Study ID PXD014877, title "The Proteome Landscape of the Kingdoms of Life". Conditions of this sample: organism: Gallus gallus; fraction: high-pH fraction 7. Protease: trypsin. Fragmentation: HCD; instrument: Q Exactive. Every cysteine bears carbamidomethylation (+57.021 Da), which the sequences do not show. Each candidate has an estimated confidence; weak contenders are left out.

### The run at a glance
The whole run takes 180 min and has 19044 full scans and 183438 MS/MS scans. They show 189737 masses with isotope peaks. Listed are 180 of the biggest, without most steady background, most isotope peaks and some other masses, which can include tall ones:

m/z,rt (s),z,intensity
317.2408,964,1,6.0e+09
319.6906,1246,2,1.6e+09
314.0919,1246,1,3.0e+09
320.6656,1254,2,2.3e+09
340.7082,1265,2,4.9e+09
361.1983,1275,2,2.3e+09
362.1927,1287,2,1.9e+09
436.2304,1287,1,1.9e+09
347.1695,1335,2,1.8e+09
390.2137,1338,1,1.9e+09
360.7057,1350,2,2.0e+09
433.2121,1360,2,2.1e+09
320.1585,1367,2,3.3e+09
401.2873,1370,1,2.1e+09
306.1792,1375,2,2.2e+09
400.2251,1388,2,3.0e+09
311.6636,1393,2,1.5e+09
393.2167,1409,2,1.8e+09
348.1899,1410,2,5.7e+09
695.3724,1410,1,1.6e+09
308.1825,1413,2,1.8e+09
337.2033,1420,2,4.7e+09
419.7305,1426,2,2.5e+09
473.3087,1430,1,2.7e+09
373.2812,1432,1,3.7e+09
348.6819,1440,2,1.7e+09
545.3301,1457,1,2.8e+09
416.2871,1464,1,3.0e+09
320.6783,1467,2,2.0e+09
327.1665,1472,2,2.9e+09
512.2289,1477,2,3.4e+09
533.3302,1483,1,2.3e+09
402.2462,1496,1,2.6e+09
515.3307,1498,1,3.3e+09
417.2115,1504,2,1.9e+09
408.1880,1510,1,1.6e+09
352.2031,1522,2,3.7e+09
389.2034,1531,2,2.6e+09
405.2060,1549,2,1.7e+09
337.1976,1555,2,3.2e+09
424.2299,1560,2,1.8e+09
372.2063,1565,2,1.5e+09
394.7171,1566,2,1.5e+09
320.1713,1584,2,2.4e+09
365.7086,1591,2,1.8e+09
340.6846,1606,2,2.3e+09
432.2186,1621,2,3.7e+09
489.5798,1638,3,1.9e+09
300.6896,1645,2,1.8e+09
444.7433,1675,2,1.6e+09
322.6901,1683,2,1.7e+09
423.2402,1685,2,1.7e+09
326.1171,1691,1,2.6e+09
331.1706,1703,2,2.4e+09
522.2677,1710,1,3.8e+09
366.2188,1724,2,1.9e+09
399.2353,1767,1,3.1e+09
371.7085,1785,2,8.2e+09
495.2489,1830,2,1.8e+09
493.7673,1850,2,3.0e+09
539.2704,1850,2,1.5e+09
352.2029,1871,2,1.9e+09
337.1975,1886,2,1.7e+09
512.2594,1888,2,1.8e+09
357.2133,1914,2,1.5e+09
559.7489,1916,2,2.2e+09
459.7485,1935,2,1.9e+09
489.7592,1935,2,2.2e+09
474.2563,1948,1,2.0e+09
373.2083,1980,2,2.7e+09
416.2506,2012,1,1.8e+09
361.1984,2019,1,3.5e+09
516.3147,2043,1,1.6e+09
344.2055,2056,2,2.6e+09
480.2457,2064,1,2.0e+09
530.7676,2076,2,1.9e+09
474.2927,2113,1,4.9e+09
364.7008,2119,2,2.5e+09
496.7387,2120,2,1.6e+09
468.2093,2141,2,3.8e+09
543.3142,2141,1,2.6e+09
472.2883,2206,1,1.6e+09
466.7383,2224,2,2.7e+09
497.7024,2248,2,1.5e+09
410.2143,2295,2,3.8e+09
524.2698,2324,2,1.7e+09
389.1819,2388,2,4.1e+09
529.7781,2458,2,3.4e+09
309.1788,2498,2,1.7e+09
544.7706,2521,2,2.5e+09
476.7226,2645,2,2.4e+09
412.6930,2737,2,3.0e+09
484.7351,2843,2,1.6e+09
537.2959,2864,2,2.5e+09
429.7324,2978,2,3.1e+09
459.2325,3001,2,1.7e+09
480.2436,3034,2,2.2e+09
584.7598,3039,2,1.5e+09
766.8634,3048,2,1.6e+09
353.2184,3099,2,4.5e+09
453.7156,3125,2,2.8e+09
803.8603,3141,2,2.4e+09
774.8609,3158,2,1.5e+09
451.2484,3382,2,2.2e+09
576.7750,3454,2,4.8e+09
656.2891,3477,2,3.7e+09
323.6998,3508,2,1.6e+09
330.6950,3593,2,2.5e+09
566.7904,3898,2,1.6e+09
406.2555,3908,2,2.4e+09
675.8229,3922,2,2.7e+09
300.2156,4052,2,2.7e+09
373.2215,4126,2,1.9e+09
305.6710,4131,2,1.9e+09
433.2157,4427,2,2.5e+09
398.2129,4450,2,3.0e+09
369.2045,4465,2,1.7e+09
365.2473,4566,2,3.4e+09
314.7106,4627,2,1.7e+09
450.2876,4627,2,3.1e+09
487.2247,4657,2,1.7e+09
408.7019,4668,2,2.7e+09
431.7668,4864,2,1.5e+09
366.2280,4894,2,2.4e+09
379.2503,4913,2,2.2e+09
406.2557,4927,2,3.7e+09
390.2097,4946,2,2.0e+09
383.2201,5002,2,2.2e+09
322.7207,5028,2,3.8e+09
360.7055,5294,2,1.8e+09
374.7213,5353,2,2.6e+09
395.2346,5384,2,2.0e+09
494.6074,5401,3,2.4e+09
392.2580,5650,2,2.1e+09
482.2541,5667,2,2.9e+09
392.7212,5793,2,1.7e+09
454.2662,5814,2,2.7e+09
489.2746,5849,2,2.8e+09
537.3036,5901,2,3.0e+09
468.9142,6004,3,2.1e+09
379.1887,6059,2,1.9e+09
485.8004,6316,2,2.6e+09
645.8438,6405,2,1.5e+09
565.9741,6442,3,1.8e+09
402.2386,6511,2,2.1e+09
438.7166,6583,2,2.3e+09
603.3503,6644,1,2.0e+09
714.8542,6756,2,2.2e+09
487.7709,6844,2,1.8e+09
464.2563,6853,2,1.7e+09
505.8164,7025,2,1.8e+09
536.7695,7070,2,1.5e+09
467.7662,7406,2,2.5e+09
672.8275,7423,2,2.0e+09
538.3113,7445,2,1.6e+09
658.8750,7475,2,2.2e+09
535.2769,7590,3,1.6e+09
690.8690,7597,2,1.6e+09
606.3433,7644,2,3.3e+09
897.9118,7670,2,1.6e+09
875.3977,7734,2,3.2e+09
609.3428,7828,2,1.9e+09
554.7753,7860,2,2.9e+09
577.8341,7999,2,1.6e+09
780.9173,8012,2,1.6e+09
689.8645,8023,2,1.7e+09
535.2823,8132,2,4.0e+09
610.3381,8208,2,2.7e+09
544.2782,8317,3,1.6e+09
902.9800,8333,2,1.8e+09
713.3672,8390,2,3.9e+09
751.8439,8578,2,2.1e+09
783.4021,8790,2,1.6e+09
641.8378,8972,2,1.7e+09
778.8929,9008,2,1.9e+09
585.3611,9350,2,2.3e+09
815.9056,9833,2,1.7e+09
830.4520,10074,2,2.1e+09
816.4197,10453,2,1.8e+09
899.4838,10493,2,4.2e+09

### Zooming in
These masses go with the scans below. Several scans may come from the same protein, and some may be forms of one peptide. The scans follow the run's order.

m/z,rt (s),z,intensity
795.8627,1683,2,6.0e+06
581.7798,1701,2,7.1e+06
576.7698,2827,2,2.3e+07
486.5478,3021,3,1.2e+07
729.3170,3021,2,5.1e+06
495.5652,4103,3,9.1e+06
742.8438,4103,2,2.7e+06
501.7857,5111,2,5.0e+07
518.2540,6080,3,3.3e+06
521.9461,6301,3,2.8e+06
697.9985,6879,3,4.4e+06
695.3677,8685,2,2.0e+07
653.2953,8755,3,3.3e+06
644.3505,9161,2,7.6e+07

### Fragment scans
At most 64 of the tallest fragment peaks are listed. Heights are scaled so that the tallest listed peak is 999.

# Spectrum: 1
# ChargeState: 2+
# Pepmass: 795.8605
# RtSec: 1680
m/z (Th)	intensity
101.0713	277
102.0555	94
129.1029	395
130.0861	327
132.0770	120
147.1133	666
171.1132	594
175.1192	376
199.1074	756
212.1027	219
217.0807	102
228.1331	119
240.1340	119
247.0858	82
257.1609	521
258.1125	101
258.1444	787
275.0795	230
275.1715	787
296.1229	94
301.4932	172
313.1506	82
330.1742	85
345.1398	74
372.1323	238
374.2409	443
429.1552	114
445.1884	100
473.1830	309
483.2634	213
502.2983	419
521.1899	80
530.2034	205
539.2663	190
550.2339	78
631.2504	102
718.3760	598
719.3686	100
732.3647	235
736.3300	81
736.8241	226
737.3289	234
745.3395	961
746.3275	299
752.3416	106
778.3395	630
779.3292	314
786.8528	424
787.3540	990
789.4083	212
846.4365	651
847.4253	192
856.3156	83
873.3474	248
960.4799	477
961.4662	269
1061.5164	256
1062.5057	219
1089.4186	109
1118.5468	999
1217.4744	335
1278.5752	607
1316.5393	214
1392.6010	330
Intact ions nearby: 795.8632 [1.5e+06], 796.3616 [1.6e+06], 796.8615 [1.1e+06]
Explained peaks:
imm. Q 101.0713
imm. E 102.0555
y1-H2O 129.1029
y1-NH3 130.0861
y1 147.1133
a2 171.1132
b2 199.1074
int. PN 212.1027
int. SE 217.0807
int. QV 228.1331
int. NC-CO 247.0858
y2-H2O 257.1609
y2-NH3 258.1444
int. NC 275.0795
y2 275.1715
b3-NH3 296.1229
b3 313.1506
int. SEQ 345.1398
int. PNC 372.1323
y3 374.2409
int. PNCG 429.1552
a4 445.1884
b4 473.1830
y4 502.2983
b5 530.2034
b6 631.2504
y6 718.3760
y14-H2O++ 736.3300
y14-NH3++ 736.8241
y14-NH3++ isotope 737.3289
y14++ 745.3395
parent-H2O++ 786.8528
parent-NH3++ 787.3540
y7 789.4083
y8 846.4365
b9-NH3 856.3156
b9 873.3474
y9 960.4799
y10 1061.5164
b11 1089.4186
y11 1118.5468
b12 1217.4744
y12 1278.5752
b13 1316.5393
y13 1392.6010
Possible peptides:
1. TPNCGTNGASEQVQK - 99%

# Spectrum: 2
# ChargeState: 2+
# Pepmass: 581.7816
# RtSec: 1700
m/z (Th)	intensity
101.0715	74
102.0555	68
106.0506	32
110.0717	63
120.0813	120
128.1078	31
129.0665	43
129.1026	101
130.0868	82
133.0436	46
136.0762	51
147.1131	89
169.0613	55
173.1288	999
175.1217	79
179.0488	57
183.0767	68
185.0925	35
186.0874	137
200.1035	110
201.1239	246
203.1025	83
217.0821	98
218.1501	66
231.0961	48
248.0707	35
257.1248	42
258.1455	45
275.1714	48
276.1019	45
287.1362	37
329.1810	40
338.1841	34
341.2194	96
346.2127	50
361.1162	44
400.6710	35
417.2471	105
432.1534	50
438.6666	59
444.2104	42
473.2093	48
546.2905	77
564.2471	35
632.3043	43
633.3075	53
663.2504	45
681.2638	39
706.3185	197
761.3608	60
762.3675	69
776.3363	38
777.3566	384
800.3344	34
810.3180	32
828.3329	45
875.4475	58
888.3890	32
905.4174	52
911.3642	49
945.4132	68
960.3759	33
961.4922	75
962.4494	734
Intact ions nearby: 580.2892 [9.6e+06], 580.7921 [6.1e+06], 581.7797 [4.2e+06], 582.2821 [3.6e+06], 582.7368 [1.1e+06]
Explained peaks:
imm. Q 101.0715
imm. E 102.0555
y1-H2O 129.1026
y1-NH3 130.0868
imm. C(cam) 133.0436
y1 147.1131
a2 173.1288
int. GQ 186.0874
int. QA 200.1035
b2 201.1239
y2 218.1501
int. GQA 257.1248
b3 258.1455
y3-NH3 329.1810
y3 346.2127
int. ACE 361.1162
y4 417.2471
int. ACEA 432.1534
y8-H2O++ 444.2104
y9-NH3++ 473.2093
y5 546.2905
y6 706.3185
y7 777.3566
b8-NH3 800.3344
y8-NH3 888.3890
y8 905.4174
b9 945.4132
Possible peptides:
1. SIGQACEAQAK - 99%

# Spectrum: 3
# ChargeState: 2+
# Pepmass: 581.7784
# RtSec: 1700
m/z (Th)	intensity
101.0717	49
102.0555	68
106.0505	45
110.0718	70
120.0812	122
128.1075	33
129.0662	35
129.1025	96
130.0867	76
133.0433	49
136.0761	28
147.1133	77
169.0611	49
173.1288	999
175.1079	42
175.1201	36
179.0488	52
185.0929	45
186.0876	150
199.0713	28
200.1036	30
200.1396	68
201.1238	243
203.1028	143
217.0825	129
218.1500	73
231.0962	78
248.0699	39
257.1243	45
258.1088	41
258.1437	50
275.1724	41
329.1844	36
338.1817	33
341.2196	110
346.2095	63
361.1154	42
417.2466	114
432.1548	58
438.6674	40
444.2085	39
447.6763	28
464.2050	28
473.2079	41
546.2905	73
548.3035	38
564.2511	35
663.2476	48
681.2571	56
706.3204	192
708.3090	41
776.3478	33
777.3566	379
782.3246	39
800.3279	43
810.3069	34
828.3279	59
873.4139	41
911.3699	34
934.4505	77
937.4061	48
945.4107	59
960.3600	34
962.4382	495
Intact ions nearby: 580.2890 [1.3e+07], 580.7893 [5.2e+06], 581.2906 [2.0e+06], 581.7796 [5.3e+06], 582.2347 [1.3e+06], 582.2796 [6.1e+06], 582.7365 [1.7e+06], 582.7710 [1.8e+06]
The same precursor as scan 2 and at about the same time. The peaks in common include that scan's b9, y1, y2, y3, y4, y5, y6 and y7.
Explained peaks:
imm. Q 101.0717
imm. E 102.0555
y1-H2O 129.1025
y1-NH3 130.0867
imm. C(cam) 133.0433
y1 147.1133
a2 173.1288
int. GQ 186.0876
int. QA 200.1036
y2-H2O 200.1396
b2 201.1238
y2 218.1500
int. GQA 257.1243
b3 258.1437
y3-NH3 329.1844
y3 346.2095
int. ACE 361.1154
y4 417.2466
int. ACEA 432.1548
y8-H2O++ 444.2085
y9-NH3++ 473.2079
y5 546.2905
y6 706.3204
y7 777.3566
b8-NH3 800.3279
b9 945.4107
y9 962.4382
Possible peptides:
1. SIGQACEAQAK - 99%

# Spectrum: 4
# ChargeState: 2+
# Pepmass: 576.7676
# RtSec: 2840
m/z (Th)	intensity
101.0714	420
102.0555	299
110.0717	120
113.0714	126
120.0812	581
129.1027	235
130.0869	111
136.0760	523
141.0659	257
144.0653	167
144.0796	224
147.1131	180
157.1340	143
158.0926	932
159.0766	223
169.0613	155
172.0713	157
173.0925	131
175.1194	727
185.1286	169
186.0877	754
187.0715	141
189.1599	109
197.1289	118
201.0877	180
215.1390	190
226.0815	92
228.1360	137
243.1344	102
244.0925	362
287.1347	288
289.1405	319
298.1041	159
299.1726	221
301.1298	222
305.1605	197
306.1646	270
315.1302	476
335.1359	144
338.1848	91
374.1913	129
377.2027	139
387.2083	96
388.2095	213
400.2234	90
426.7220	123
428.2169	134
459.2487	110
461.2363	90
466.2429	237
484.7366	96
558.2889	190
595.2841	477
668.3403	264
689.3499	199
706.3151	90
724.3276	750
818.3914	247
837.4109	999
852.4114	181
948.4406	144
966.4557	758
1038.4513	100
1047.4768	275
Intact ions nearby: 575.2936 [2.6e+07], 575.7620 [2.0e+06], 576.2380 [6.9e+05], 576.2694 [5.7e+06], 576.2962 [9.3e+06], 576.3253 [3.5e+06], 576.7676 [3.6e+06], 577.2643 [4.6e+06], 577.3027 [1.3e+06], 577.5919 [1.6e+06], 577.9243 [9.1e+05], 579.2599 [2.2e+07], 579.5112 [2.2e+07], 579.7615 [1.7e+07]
Explained peaks:
imm. Q 101.0714
imm. E 102.0555
imm. Y 136.0760
a2 158.0926
b2-NH3 169.0613
int. AE-CO 173.0925
y1 175.1194
b2 186.0877
int. AE 201.0877
int. EL-CO 215.1390
int. EL 243.1344
a3 287.1347
y4-H2O++ 289.1405
b3-NH3 298.1041
b3 315.1302
y2 338.1848
a4 400.2234
b4 428.2169
y3 466.2429
y4 595.2841
y5-H2O 706.3151
y5 724.3276
y6 837.4109
y7-H2O 948.4406
y7 966.4557
Possible peptides:
1. NAELEEQYR via the M+1 peak - 90%

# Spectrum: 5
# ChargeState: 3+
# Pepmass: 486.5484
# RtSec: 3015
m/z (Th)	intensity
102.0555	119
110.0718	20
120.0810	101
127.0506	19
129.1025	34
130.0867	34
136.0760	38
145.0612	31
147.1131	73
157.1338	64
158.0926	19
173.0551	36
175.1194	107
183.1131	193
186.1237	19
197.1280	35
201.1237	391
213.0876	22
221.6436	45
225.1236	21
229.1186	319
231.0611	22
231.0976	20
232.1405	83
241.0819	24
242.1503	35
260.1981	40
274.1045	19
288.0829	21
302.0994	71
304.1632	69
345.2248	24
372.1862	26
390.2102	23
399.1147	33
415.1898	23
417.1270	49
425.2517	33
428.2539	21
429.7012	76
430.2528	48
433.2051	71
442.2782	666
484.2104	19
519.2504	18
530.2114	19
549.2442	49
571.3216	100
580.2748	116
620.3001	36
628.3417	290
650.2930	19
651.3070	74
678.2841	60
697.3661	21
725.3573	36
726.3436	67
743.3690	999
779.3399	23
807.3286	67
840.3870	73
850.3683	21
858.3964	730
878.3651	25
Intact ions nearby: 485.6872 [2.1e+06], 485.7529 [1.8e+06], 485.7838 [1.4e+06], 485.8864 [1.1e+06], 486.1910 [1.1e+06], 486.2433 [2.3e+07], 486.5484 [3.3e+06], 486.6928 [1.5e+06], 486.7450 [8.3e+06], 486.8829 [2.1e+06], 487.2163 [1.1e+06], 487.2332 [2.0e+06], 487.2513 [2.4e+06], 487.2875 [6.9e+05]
Explained peaks:
imm. E 102.0555
imm. F 120.0810
imm. Y 136.0760
y1-NH3 158.0926
y1 175.1194
y2 304.1632
y3-H2O 415.1898
y3 433.2051
b5 549.2442
y4 580.2748
a6 650.2930
y5 651.3070
b6 678.2841
b7 807.3286
a8 850.3683
b8 878.3651
Possible peptides:
1. GYRGDEEAFEER - 90%

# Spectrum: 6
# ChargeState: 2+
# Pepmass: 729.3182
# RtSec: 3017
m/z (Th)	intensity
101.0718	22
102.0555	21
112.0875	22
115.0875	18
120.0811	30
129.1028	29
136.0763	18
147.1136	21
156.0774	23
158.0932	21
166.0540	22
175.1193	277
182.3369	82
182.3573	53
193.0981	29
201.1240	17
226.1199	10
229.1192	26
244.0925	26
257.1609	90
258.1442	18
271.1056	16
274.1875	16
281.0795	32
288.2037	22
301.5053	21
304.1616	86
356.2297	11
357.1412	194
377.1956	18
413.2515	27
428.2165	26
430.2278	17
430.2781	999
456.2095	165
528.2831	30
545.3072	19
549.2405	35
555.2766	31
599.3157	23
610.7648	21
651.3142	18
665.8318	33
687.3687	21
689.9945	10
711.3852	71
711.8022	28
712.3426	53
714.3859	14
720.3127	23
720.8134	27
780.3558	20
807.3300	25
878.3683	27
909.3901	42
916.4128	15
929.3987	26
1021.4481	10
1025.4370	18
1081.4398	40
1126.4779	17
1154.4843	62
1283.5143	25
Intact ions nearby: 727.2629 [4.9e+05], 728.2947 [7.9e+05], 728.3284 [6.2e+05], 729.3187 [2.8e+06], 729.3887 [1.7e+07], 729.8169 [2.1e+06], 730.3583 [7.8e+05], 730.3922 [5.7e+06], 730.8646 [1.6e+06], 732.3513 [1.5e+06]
Same neutral mass as scan 5, at another charge and at about the same time. The peaks in common include that scan's b5, b7, b8, y1, y2 and y5.
Explained peaks:
imm. E 102.0555
imm. R-NH3 112.0875
imm. F 120.0811
imm. Y 136.0763
y1-NH3 158.0932
y1 175.1193
a2 193.0981
y2 304.1616
b3 377.1956
b5 549.2405
y10-NH3++ 610.7648
y5 651.3142
parent-H2O++ 720.3127
parent-NH3++ 720.8134
y6 780.3558
b7 807.3300
b8 878.3683
y7 909.3901
b9 1025.4370
y9 1081.4398
a10 1126.4779
b10 1154.4843
b11 1283.5143
Possible peptides:
1. GYRGDEEAFEER - 99%

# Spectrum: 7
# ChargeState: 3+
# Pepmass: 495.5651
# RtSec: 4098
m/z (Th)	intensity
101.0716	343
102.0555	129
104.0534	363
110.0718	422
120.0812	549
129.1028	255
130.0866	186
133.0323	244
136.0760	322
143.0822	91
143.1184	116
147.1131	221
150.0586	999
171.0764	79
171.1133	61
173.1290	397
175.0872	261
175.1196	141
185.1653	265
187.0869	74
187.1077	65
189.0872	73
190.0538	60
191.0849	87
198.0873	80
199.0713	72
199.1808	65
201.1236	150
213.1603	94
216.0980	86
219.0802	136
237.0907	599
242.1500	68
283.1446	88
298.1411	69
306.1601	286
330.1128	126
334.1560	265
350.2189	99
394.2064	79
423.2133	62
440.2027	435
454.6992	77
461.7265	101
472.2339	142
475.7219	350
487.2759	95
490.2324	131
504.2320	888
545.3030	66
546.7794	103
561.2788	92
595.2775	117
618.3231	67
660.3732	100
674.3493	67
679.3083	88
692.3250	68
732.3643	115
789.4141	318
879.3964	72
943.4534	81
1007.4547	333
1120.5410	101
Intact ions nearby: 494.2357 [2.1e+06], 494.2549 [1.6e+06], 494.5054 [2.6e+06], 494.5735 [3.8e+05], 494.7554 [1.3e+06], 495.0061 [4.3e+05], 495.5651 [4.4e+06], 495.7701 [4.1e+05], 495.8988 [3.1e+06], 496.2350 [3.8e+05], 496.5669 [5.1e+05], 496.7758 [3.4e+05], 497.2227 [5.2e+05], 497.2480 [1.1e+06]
Explained peaks:
imm. Q 101.0716
imm. M 104.0534
imm. H 110.0718
int. GL-CO 143.1184
y1 150.0586
int. GL 171.1133
a2 185.1653
int. QS-H2O 198.0873
b2 213.1603
int. QS 216.0980
y2-H2O 219.0802
y2 237.0907
int. LQ 242.1500
b3 350.2189
b8++ 440.2027
b9++ 475.7219
b4 487.2759
b10++ 504.2320
b5 618.3231
b7 732.3643
b8 879.3964
b10-CH4SO 943.4534
b10 1007.4547
b11 1120.5410
Possible peptides:
1. VLHHMGGM[+15.9949]AGLQSM - 95%

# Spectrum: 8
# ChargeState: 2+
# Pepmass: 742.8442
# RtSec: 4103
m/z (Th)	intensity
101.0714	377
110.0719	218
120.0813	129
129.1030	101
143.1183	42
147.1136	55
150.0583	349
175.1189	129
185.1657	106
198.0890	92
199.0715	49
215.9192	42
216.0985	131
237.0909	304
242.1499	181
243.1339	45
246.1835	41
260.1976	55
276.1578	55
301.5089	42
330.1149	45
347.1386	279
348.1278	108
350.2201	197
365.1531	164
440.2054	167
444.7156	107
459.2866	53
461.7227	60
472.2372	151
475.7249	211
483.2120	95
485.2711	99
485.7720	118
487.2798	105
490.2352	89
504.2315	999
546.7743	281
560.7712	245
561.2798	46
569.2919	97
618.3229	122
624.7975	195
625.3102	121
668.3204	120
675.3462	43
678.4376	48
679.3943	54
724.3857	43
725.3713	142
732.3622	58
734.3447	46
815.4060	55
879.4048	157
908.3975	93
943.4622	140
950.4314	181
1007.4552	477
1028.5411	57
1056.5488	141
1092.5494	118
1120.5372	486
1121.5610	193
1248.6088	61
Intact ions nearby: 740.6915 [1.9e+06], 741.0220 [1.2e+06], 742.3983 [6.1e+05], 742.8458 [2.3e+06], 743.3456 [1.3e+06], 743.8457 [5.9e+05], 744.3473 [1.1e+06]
The same neutral mass as scan 7, at another charge and at about the same time. The peaks in common include scan 7's b8, b8++, b9++, b10, b10++, b11, y1 and y2.
Explained peaks:
imm. Q 101.0714
imm. H 110.0719
y1 150.0583
a2 185.1657
int. QS-H2O 198.0890
int. QS 216.0985
y2 237.0909
int. LQ 242.1499
y3-H2O 347.1386
y3-NH3 348.1278
b3 350.2201
y3 365.1531
b8++ 440.2054
a4 459.2866
b9++ 475.7249
b4 487.2798
b10++ 504.2315
b11++ 560.7712
b5 618.3229
b12++ 624.7975
b13++ 668.3204
b6 675.3462
b7 732.3622
parent-NH3++ 734.3447
b8-CH4SO 815.4060
b8 879.4048
b10-CH4SO 943.4622
b9 950.4314
b10 1007.4552
b11-CH4SO 1056.5488
a11 1092.5494
b11 1120.5372
b12 1248.6088
Possible peptides:
1. VLHHMGGM[+15.9949]AGLQSM - 99%

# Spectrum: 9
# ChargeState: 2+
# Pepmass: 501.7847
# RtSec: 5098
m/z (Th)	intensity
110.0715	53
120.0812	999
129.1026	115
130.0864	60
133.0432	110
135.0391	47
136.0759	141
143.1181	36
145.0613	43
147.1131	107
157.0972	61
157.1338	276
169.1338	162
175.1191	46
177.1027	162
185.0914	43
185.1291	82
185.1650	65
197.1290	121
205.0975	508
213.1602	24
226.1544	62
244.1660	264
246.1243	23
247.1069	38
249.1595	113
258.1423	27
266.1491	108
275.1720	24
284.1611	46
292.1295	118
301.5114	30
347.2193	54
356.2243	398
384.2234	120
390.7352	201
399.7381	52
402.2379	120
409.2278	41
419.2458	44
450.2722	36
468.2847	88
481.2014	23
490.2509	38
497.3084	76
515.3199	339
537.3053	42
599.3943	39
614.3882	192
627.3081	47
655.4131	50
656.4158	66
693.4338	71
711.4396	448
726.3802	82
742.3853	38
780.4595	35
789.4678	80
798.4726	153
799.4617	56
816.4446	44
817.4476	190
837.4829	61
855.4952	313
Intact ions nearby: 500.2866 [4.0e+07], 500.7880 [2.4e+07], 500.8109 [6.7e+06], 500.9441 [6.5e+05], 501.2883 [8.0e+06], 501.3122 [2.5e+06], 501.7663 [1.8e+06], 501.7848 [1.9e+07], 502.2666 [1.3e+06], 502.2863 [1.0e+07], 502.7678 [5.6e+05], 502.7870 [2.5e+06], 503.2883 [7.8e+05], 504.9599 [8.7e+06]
Explained peaks:
imm. F 120.0812
y1-H2O 129.1026
y1-NH3 130.0864
int. GS 145.0613
y1 147.1131
int. SP-CO 157.0972
int. PV-CO 169.1338
a2 177.1027
int. SP 185.0914
int. VL-CO 185.1650
int. PV 197.1290
b2 205.0975
int. VL 213.1602
y2-H2O 226.1544
y2 244.1660
y5-H2O++ 249.1595
int. SPV-H2O 266.1491
int. SPV 284.1611
b3 292.1295
y7-H2O++ 347.2193
y7++ 356.2243
y4-H2O 384.2234
y8-H2O++ 390.7352
y8++ 399.7381
y4 402.2379
y9-H2O++ 419.2458
int. PVLGT 468.2847
y5-H2O 497.3084
y5 515.3199
y6 614.3882
y7-H2O 693.4338
y7 711.4396
y8-H2O 780.4595
y8 798.4726
y9-H2O 837.4829
y9 855.4952
Possible peptides:
1. FGSPVLGTPK - 99%

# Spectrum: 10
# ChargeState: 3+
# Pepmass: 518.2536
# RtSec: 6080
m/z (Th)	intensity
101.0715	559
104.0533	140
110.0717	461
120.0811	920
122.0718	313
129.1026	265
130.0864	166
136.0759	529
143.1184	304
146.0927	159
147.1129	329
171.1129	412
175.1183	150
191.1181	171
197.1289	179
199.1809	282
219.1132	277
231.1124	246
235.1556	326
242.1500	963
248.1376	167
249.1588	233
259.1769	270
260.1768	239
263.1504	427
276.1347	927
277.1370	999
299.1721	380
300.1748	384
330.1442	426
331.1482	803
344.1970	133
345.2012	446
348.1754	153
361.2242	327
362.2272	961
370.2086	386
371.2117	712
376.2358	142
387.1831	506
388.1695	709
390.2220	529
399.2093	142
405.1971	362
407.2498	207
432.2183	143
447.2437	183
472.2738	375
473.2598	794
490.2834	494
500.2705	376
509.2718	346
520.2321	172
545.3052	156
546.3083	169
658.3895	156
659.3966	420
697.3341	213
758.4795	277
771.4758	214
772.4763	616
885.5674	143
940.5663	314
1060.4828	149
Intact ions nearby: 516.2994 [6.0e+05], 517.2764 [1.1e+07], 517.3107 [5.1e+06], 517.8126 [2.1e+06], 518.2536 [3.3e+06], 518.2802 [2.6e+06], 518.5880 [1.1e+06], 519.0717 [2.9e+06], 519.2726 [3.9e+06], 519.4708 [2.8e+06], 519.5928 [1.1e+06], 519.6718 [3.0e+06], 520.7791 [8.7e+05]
Explained peaks:
imm. M 104.0533
imm. H 110.0717
imm. F 120.0811
y1-H2O 129.1026
y1-NH3 130.0864
y1 147.1129
a2 199.1809
y5 509.2718
y7 697.3341
y10 1060.4828
Possible peptides:
1. LIEHSFEGMGGTFK - 75%
2. something unlisted - 25%

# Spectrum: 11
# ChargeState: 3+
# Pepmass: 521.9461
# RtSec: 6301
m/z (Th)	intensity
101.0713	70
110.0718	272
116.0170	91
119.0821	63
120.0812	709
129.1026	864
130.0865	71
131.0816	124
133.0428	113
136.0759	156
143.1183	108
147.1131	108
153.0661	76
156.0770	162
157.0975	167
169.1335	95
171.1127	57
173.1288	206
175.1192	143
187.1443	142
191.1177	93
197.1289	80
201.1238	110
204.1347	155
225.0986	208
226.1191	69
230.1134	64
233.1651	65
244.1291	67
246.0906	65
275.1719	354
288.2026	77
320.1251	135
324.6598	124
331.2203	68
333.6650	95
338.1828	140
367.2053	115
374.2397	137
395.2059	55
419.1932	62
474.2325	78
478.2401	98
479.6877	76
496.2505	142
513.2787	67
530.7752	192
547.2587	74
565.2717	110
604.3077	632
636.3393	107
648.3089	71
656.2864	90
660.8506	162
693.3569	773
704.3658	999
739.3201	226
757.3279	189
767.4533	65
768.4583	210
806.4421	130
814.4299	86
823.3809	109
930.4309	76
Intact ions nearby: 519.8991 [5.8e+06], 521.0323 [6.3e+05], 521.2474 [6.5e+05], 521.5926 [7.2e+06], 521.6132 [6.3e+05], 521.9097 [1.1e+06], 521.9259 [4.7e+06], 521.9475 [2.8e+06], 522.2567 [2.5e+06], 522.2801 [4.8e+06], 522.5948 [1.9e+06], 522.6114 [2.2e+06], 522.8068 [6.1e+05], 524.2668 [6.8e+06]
Explained peaks:
imm. Q 101.0713
imm. F 120.0812
a2 129.1026
b2 157.0975
y1 175.1192
b3-H2O 226.1191
b3 244.1291
y2 331.2203
y7++ 474.2325
y8++ 530.7752
y9++ 604.3077
y10++ 660.8506
y11++ 704.3658
y7-NH3 930.4309
Possible peptides:
1. GVSLFLQTEEERR - 90%
Looks chimeric with: SHLGTCTLGDFVAGK (3+, m/z 521.59): y1 147.1131, y2 204.1347, b2 225.0986, y3 275.1719, b3 338.1828, y4 374.2397, b4 395.2059, b5 496.2505, y6 636.3393, b6 656.2864, y7 693.3569, b7 757.3279, y8 806.4421

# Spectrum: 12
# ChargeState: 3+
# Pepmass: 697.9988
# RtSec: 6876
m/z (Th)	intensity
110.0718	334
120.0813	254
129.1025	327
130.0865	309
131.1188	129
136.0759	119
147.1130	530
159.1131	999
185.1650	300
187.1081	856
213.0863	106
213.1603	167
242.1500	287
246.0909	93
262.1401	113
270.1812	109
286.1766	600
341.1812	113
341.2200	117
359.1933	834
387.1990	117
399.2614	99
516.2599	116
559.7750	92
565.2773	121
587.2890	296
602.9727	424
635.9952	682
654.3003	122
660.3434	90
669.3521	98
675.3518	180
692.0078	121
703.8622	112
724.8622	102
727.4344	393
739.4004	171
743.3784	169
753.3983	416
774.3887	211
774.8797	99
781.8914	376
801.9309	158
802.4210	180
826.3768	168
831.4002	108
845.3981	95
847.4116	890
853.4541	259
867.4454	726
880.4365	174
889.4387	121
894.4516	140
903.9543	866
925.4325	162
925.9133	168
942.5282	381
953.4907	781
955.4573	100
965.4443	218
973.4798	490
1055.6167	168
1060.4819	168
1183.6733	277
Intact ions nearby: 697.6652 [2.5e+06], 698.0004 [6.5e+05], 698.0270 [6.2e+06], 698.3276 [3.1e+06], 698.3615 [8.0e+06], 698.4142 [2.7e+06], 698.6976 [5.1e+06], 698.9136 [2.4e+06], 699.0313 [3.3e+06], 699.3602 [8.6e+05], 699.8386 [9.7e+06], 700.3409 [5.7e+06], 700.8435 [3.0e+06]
Explained peaks:
imm. H 110.0718
imm. F 120.0813
y1-H2O 129.1025
y1-NH3 130.0865
y1 147.1130
b2 242.1500
b8++ 516.2599
b9++ 559.7750
y8 826.3768
b7 894.4516
y10 1060.4819
Possible peptides:
1. LQCHLIEHSFEGMGGTFK via the M+1 peak - 90%

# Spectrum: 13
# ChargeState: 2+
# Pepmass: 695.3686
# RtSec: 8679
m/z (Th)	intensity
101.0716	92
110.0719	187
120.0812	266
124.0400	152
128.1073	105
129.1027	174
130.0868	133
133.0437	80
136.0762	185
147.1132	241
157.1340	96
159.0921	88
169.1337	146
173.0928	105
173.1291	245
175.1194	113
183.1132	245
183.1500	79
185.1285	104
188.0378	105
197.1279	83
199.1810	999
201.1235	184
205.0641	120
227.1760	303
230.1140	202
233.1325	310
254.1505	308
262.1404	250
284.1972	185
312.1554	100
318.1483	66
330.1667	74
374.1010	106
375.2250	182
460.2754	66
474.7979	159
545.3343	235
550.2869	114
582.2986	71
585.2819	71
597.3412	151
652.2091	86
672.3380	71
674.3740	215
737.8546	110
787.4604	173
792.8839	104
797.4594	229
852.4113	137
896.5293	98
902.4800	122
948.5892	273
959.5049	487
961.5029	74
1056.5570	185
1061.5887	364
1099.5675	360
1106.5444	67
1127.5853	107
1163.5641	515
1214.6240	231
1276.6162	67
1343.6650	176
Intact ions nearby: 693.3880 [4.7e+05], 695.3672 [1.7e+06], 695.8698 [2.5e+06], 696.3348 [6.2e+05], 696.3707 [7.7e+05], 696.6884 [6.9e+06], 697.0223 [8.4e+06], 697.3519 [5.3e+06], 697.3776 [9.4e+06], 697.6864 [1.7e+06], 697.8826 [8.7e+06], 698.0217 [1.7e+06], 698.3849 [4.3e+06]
Explained peaks:
y1-H2O 129.1027
y1-NH3 130.0868
y1 147.1132
a2 199.1810
b2 227.1760
y2 262.1404
b3 284.1972
int. LGM[+15.9949] 318.1483
y3 375.2250
y5 545.3343
y6 674.3740
y7 787.4604
y8 902.4800
y9 959.5049
y11-CH4SO 1099.5675
y10 1106.5444
y11 1163.5641
Possible peptides:
1. LLGM[+15.9949]GDIEGLIDK - 99%

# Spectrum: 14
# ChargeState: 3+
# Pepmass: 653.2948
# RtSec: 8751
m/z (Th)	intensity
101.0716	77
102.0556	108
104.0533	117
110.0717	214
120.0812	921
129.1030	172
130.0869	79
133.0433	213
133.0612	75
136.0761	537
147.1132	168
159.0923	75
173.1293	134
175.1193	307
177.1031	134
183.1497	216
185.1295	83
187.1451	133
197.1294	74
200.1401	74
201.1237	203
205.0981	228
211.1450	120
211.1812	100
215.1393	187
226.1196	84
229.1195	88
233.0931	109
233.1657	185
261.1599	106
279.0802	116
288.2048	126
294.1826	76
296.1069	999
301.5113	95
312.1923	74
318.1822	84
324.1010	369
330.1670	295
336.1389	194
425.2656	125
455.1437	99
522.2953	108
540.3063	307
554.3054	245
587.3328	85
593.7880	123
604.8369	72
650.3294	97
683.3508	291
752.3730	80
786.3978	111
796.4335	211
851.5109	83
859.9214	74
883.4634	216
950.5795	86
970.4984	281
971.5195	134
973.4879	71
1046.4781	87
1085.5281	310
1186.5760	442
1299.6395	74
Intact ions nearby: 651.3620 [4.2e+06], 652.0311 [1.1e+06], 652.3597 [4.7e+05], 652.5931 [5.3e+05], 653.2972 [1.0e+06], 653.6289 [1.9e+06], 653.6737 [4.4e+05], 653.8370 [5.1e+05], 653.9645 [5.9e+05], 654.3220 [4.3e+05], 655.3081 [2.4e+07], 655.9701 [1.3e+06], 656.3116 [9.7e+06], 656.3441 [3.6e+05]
Explained peaks:
imm. E 102.0556
imm. M 104.0533
imm. H 110.0717
imm. F 120.0812
a1 133.0433
imm. Y 136.0761
int. SL-CO 173.1293
y1 175.1193
int. GF-CO 177.1031
int. LT-CO 187.1451
int. LT-H2O 197.1294
int. SL 201.1237
int. GF 205.0981
int. LT 215.1393
int. FL-CO 233.1657
int. FL 261.1599
y2 288.2048
a2 296.1069
int. GFL 318.1822
b2 324.1010
int. LTD 330.1670
int. MGF 336.1389
y3 425.2656
b3 455.1437
y4 554.3054
y10++ 593.7880
y11++ 650.3294
y5 683.3508
y13++ 752.3730
y6 796.4335
y7 883.4634
y8 970.4984
y9 1085.5281
y10 1186.5760
y11 1299.6395
Possible peptides:
1. CYMGFLTDSSLEEHIR - 99%

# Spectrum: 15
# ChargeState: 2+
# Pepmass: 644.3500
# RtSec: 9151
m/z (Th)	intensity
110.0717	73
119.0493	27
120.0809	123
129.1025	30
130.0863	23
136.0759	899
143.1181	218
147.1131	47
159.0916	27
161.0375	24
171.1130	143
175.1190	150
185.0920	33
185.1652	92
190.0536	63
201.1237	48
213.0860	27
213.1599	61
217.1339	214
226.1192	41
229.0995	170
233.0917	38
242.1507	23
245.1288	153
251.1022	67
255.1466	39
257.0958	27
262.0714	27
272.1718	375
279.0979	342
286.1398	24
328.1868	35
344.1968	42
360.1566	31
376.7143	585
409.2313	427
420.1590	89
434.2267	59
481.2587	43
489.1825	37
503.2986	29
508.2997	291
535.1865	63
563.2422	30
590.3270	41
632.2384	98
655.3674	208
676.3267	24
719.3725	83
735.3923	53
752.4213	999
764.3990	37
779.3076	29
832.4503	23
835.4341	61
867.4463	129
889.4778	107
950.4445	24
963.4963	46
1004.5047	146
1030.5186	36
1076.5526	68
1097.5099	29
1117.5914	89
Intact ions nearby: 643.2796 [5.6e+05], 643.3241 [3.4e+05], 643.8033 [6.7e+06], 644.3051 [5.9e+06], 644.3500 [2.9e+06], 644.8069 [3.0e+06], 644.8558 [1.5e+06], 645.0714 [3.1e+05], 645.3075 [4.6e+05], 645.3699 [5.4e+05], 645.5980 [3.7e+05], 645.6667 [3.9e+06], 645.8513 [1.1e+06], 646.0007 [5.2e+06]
Explained peaks:
y1-H2O 129.1025
y1-NH3 130.0863
a2 143.1181
y1 147.1131
imm. W 159.0916
b2 171.1130
y4 503.2986
y5 590.3270
y6 719.3725
y7 832.4503
y8 889.4778
y9 1004.5047
y10 1117.5914
Possible peptides:
1. AVLDGIESGWLK - 90%

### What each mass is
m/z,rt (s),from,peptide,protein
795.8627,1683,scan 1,TPNCGTNGASEQVQK,ZNF521
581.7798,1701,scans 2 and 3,SIGQACEAQAK,SRP54
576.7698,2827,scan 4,NAELEEQYR via the M+1 peak,PNPO
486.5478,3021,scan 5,GYRGDEEAFEER,PNPO
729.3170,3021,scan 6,GYRGDEEAFEER,PNPO
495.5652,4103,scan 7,VLHHMGGM[+15.9949]AGLQSM,SRP54
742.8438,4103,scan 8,VLHHMGGM[+15.9949]AGLQSM,SRP54
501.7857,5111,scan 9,FGSPVLGTPK,ZNF521
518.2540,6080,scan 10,LIEHSFEGMGGTFK (uncertain),"ZNF521 (or a close relative), if the peptide is right"
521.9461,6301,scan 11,GVSLFLQTEEERR,Quinone oxidoreductase (Q5ZHT3)
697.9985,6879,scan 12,LQCHLIEHSFEGMGGTFK via the M+1 peak,ZNF521
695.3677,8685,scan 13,LLGM[+15.9949]GDIEGLIDK,SRP54
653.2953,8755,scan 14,CYMGFLTDSSLEEHIR,ZNF521
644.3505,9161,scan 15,AVLDGIESGWLK,Quinone oxidoreductase (Q5ZHT3)

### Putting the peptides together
- Scans 1, 9, 12 and 14: 4 peptides of Zinc finger protein 521 (ZNF521, Q96K83, Homo sapiens). These scans cover residues 518-533, 544-553, 839-853 and 1240-1257 of its 1311 residues. Scan 10 may belong here too.
- Scans 2, 3, 7, 8 and 13: 3 peptides of Signal recognition particle subunit SRP54 (SRP54, P61011, Homo sapiens). These scans cover residues 224-234, 294-306 and 470-483 of its 504 residues.
- Scans 4, 5 and 6: 2 peptides of Pyridoxine-5'-phosphate oxidase (PNPO, A0A8V0ZXP1). These scans cover residues 9-20 and 157-165 of its 249 residues.
- Scans 11 and 15: 2 peptides of Quinone oxidoreductase (RCJMB04_33h20, Q5ZHT3). These scans cover residues 270-282 and 287-298 of its 331 residues.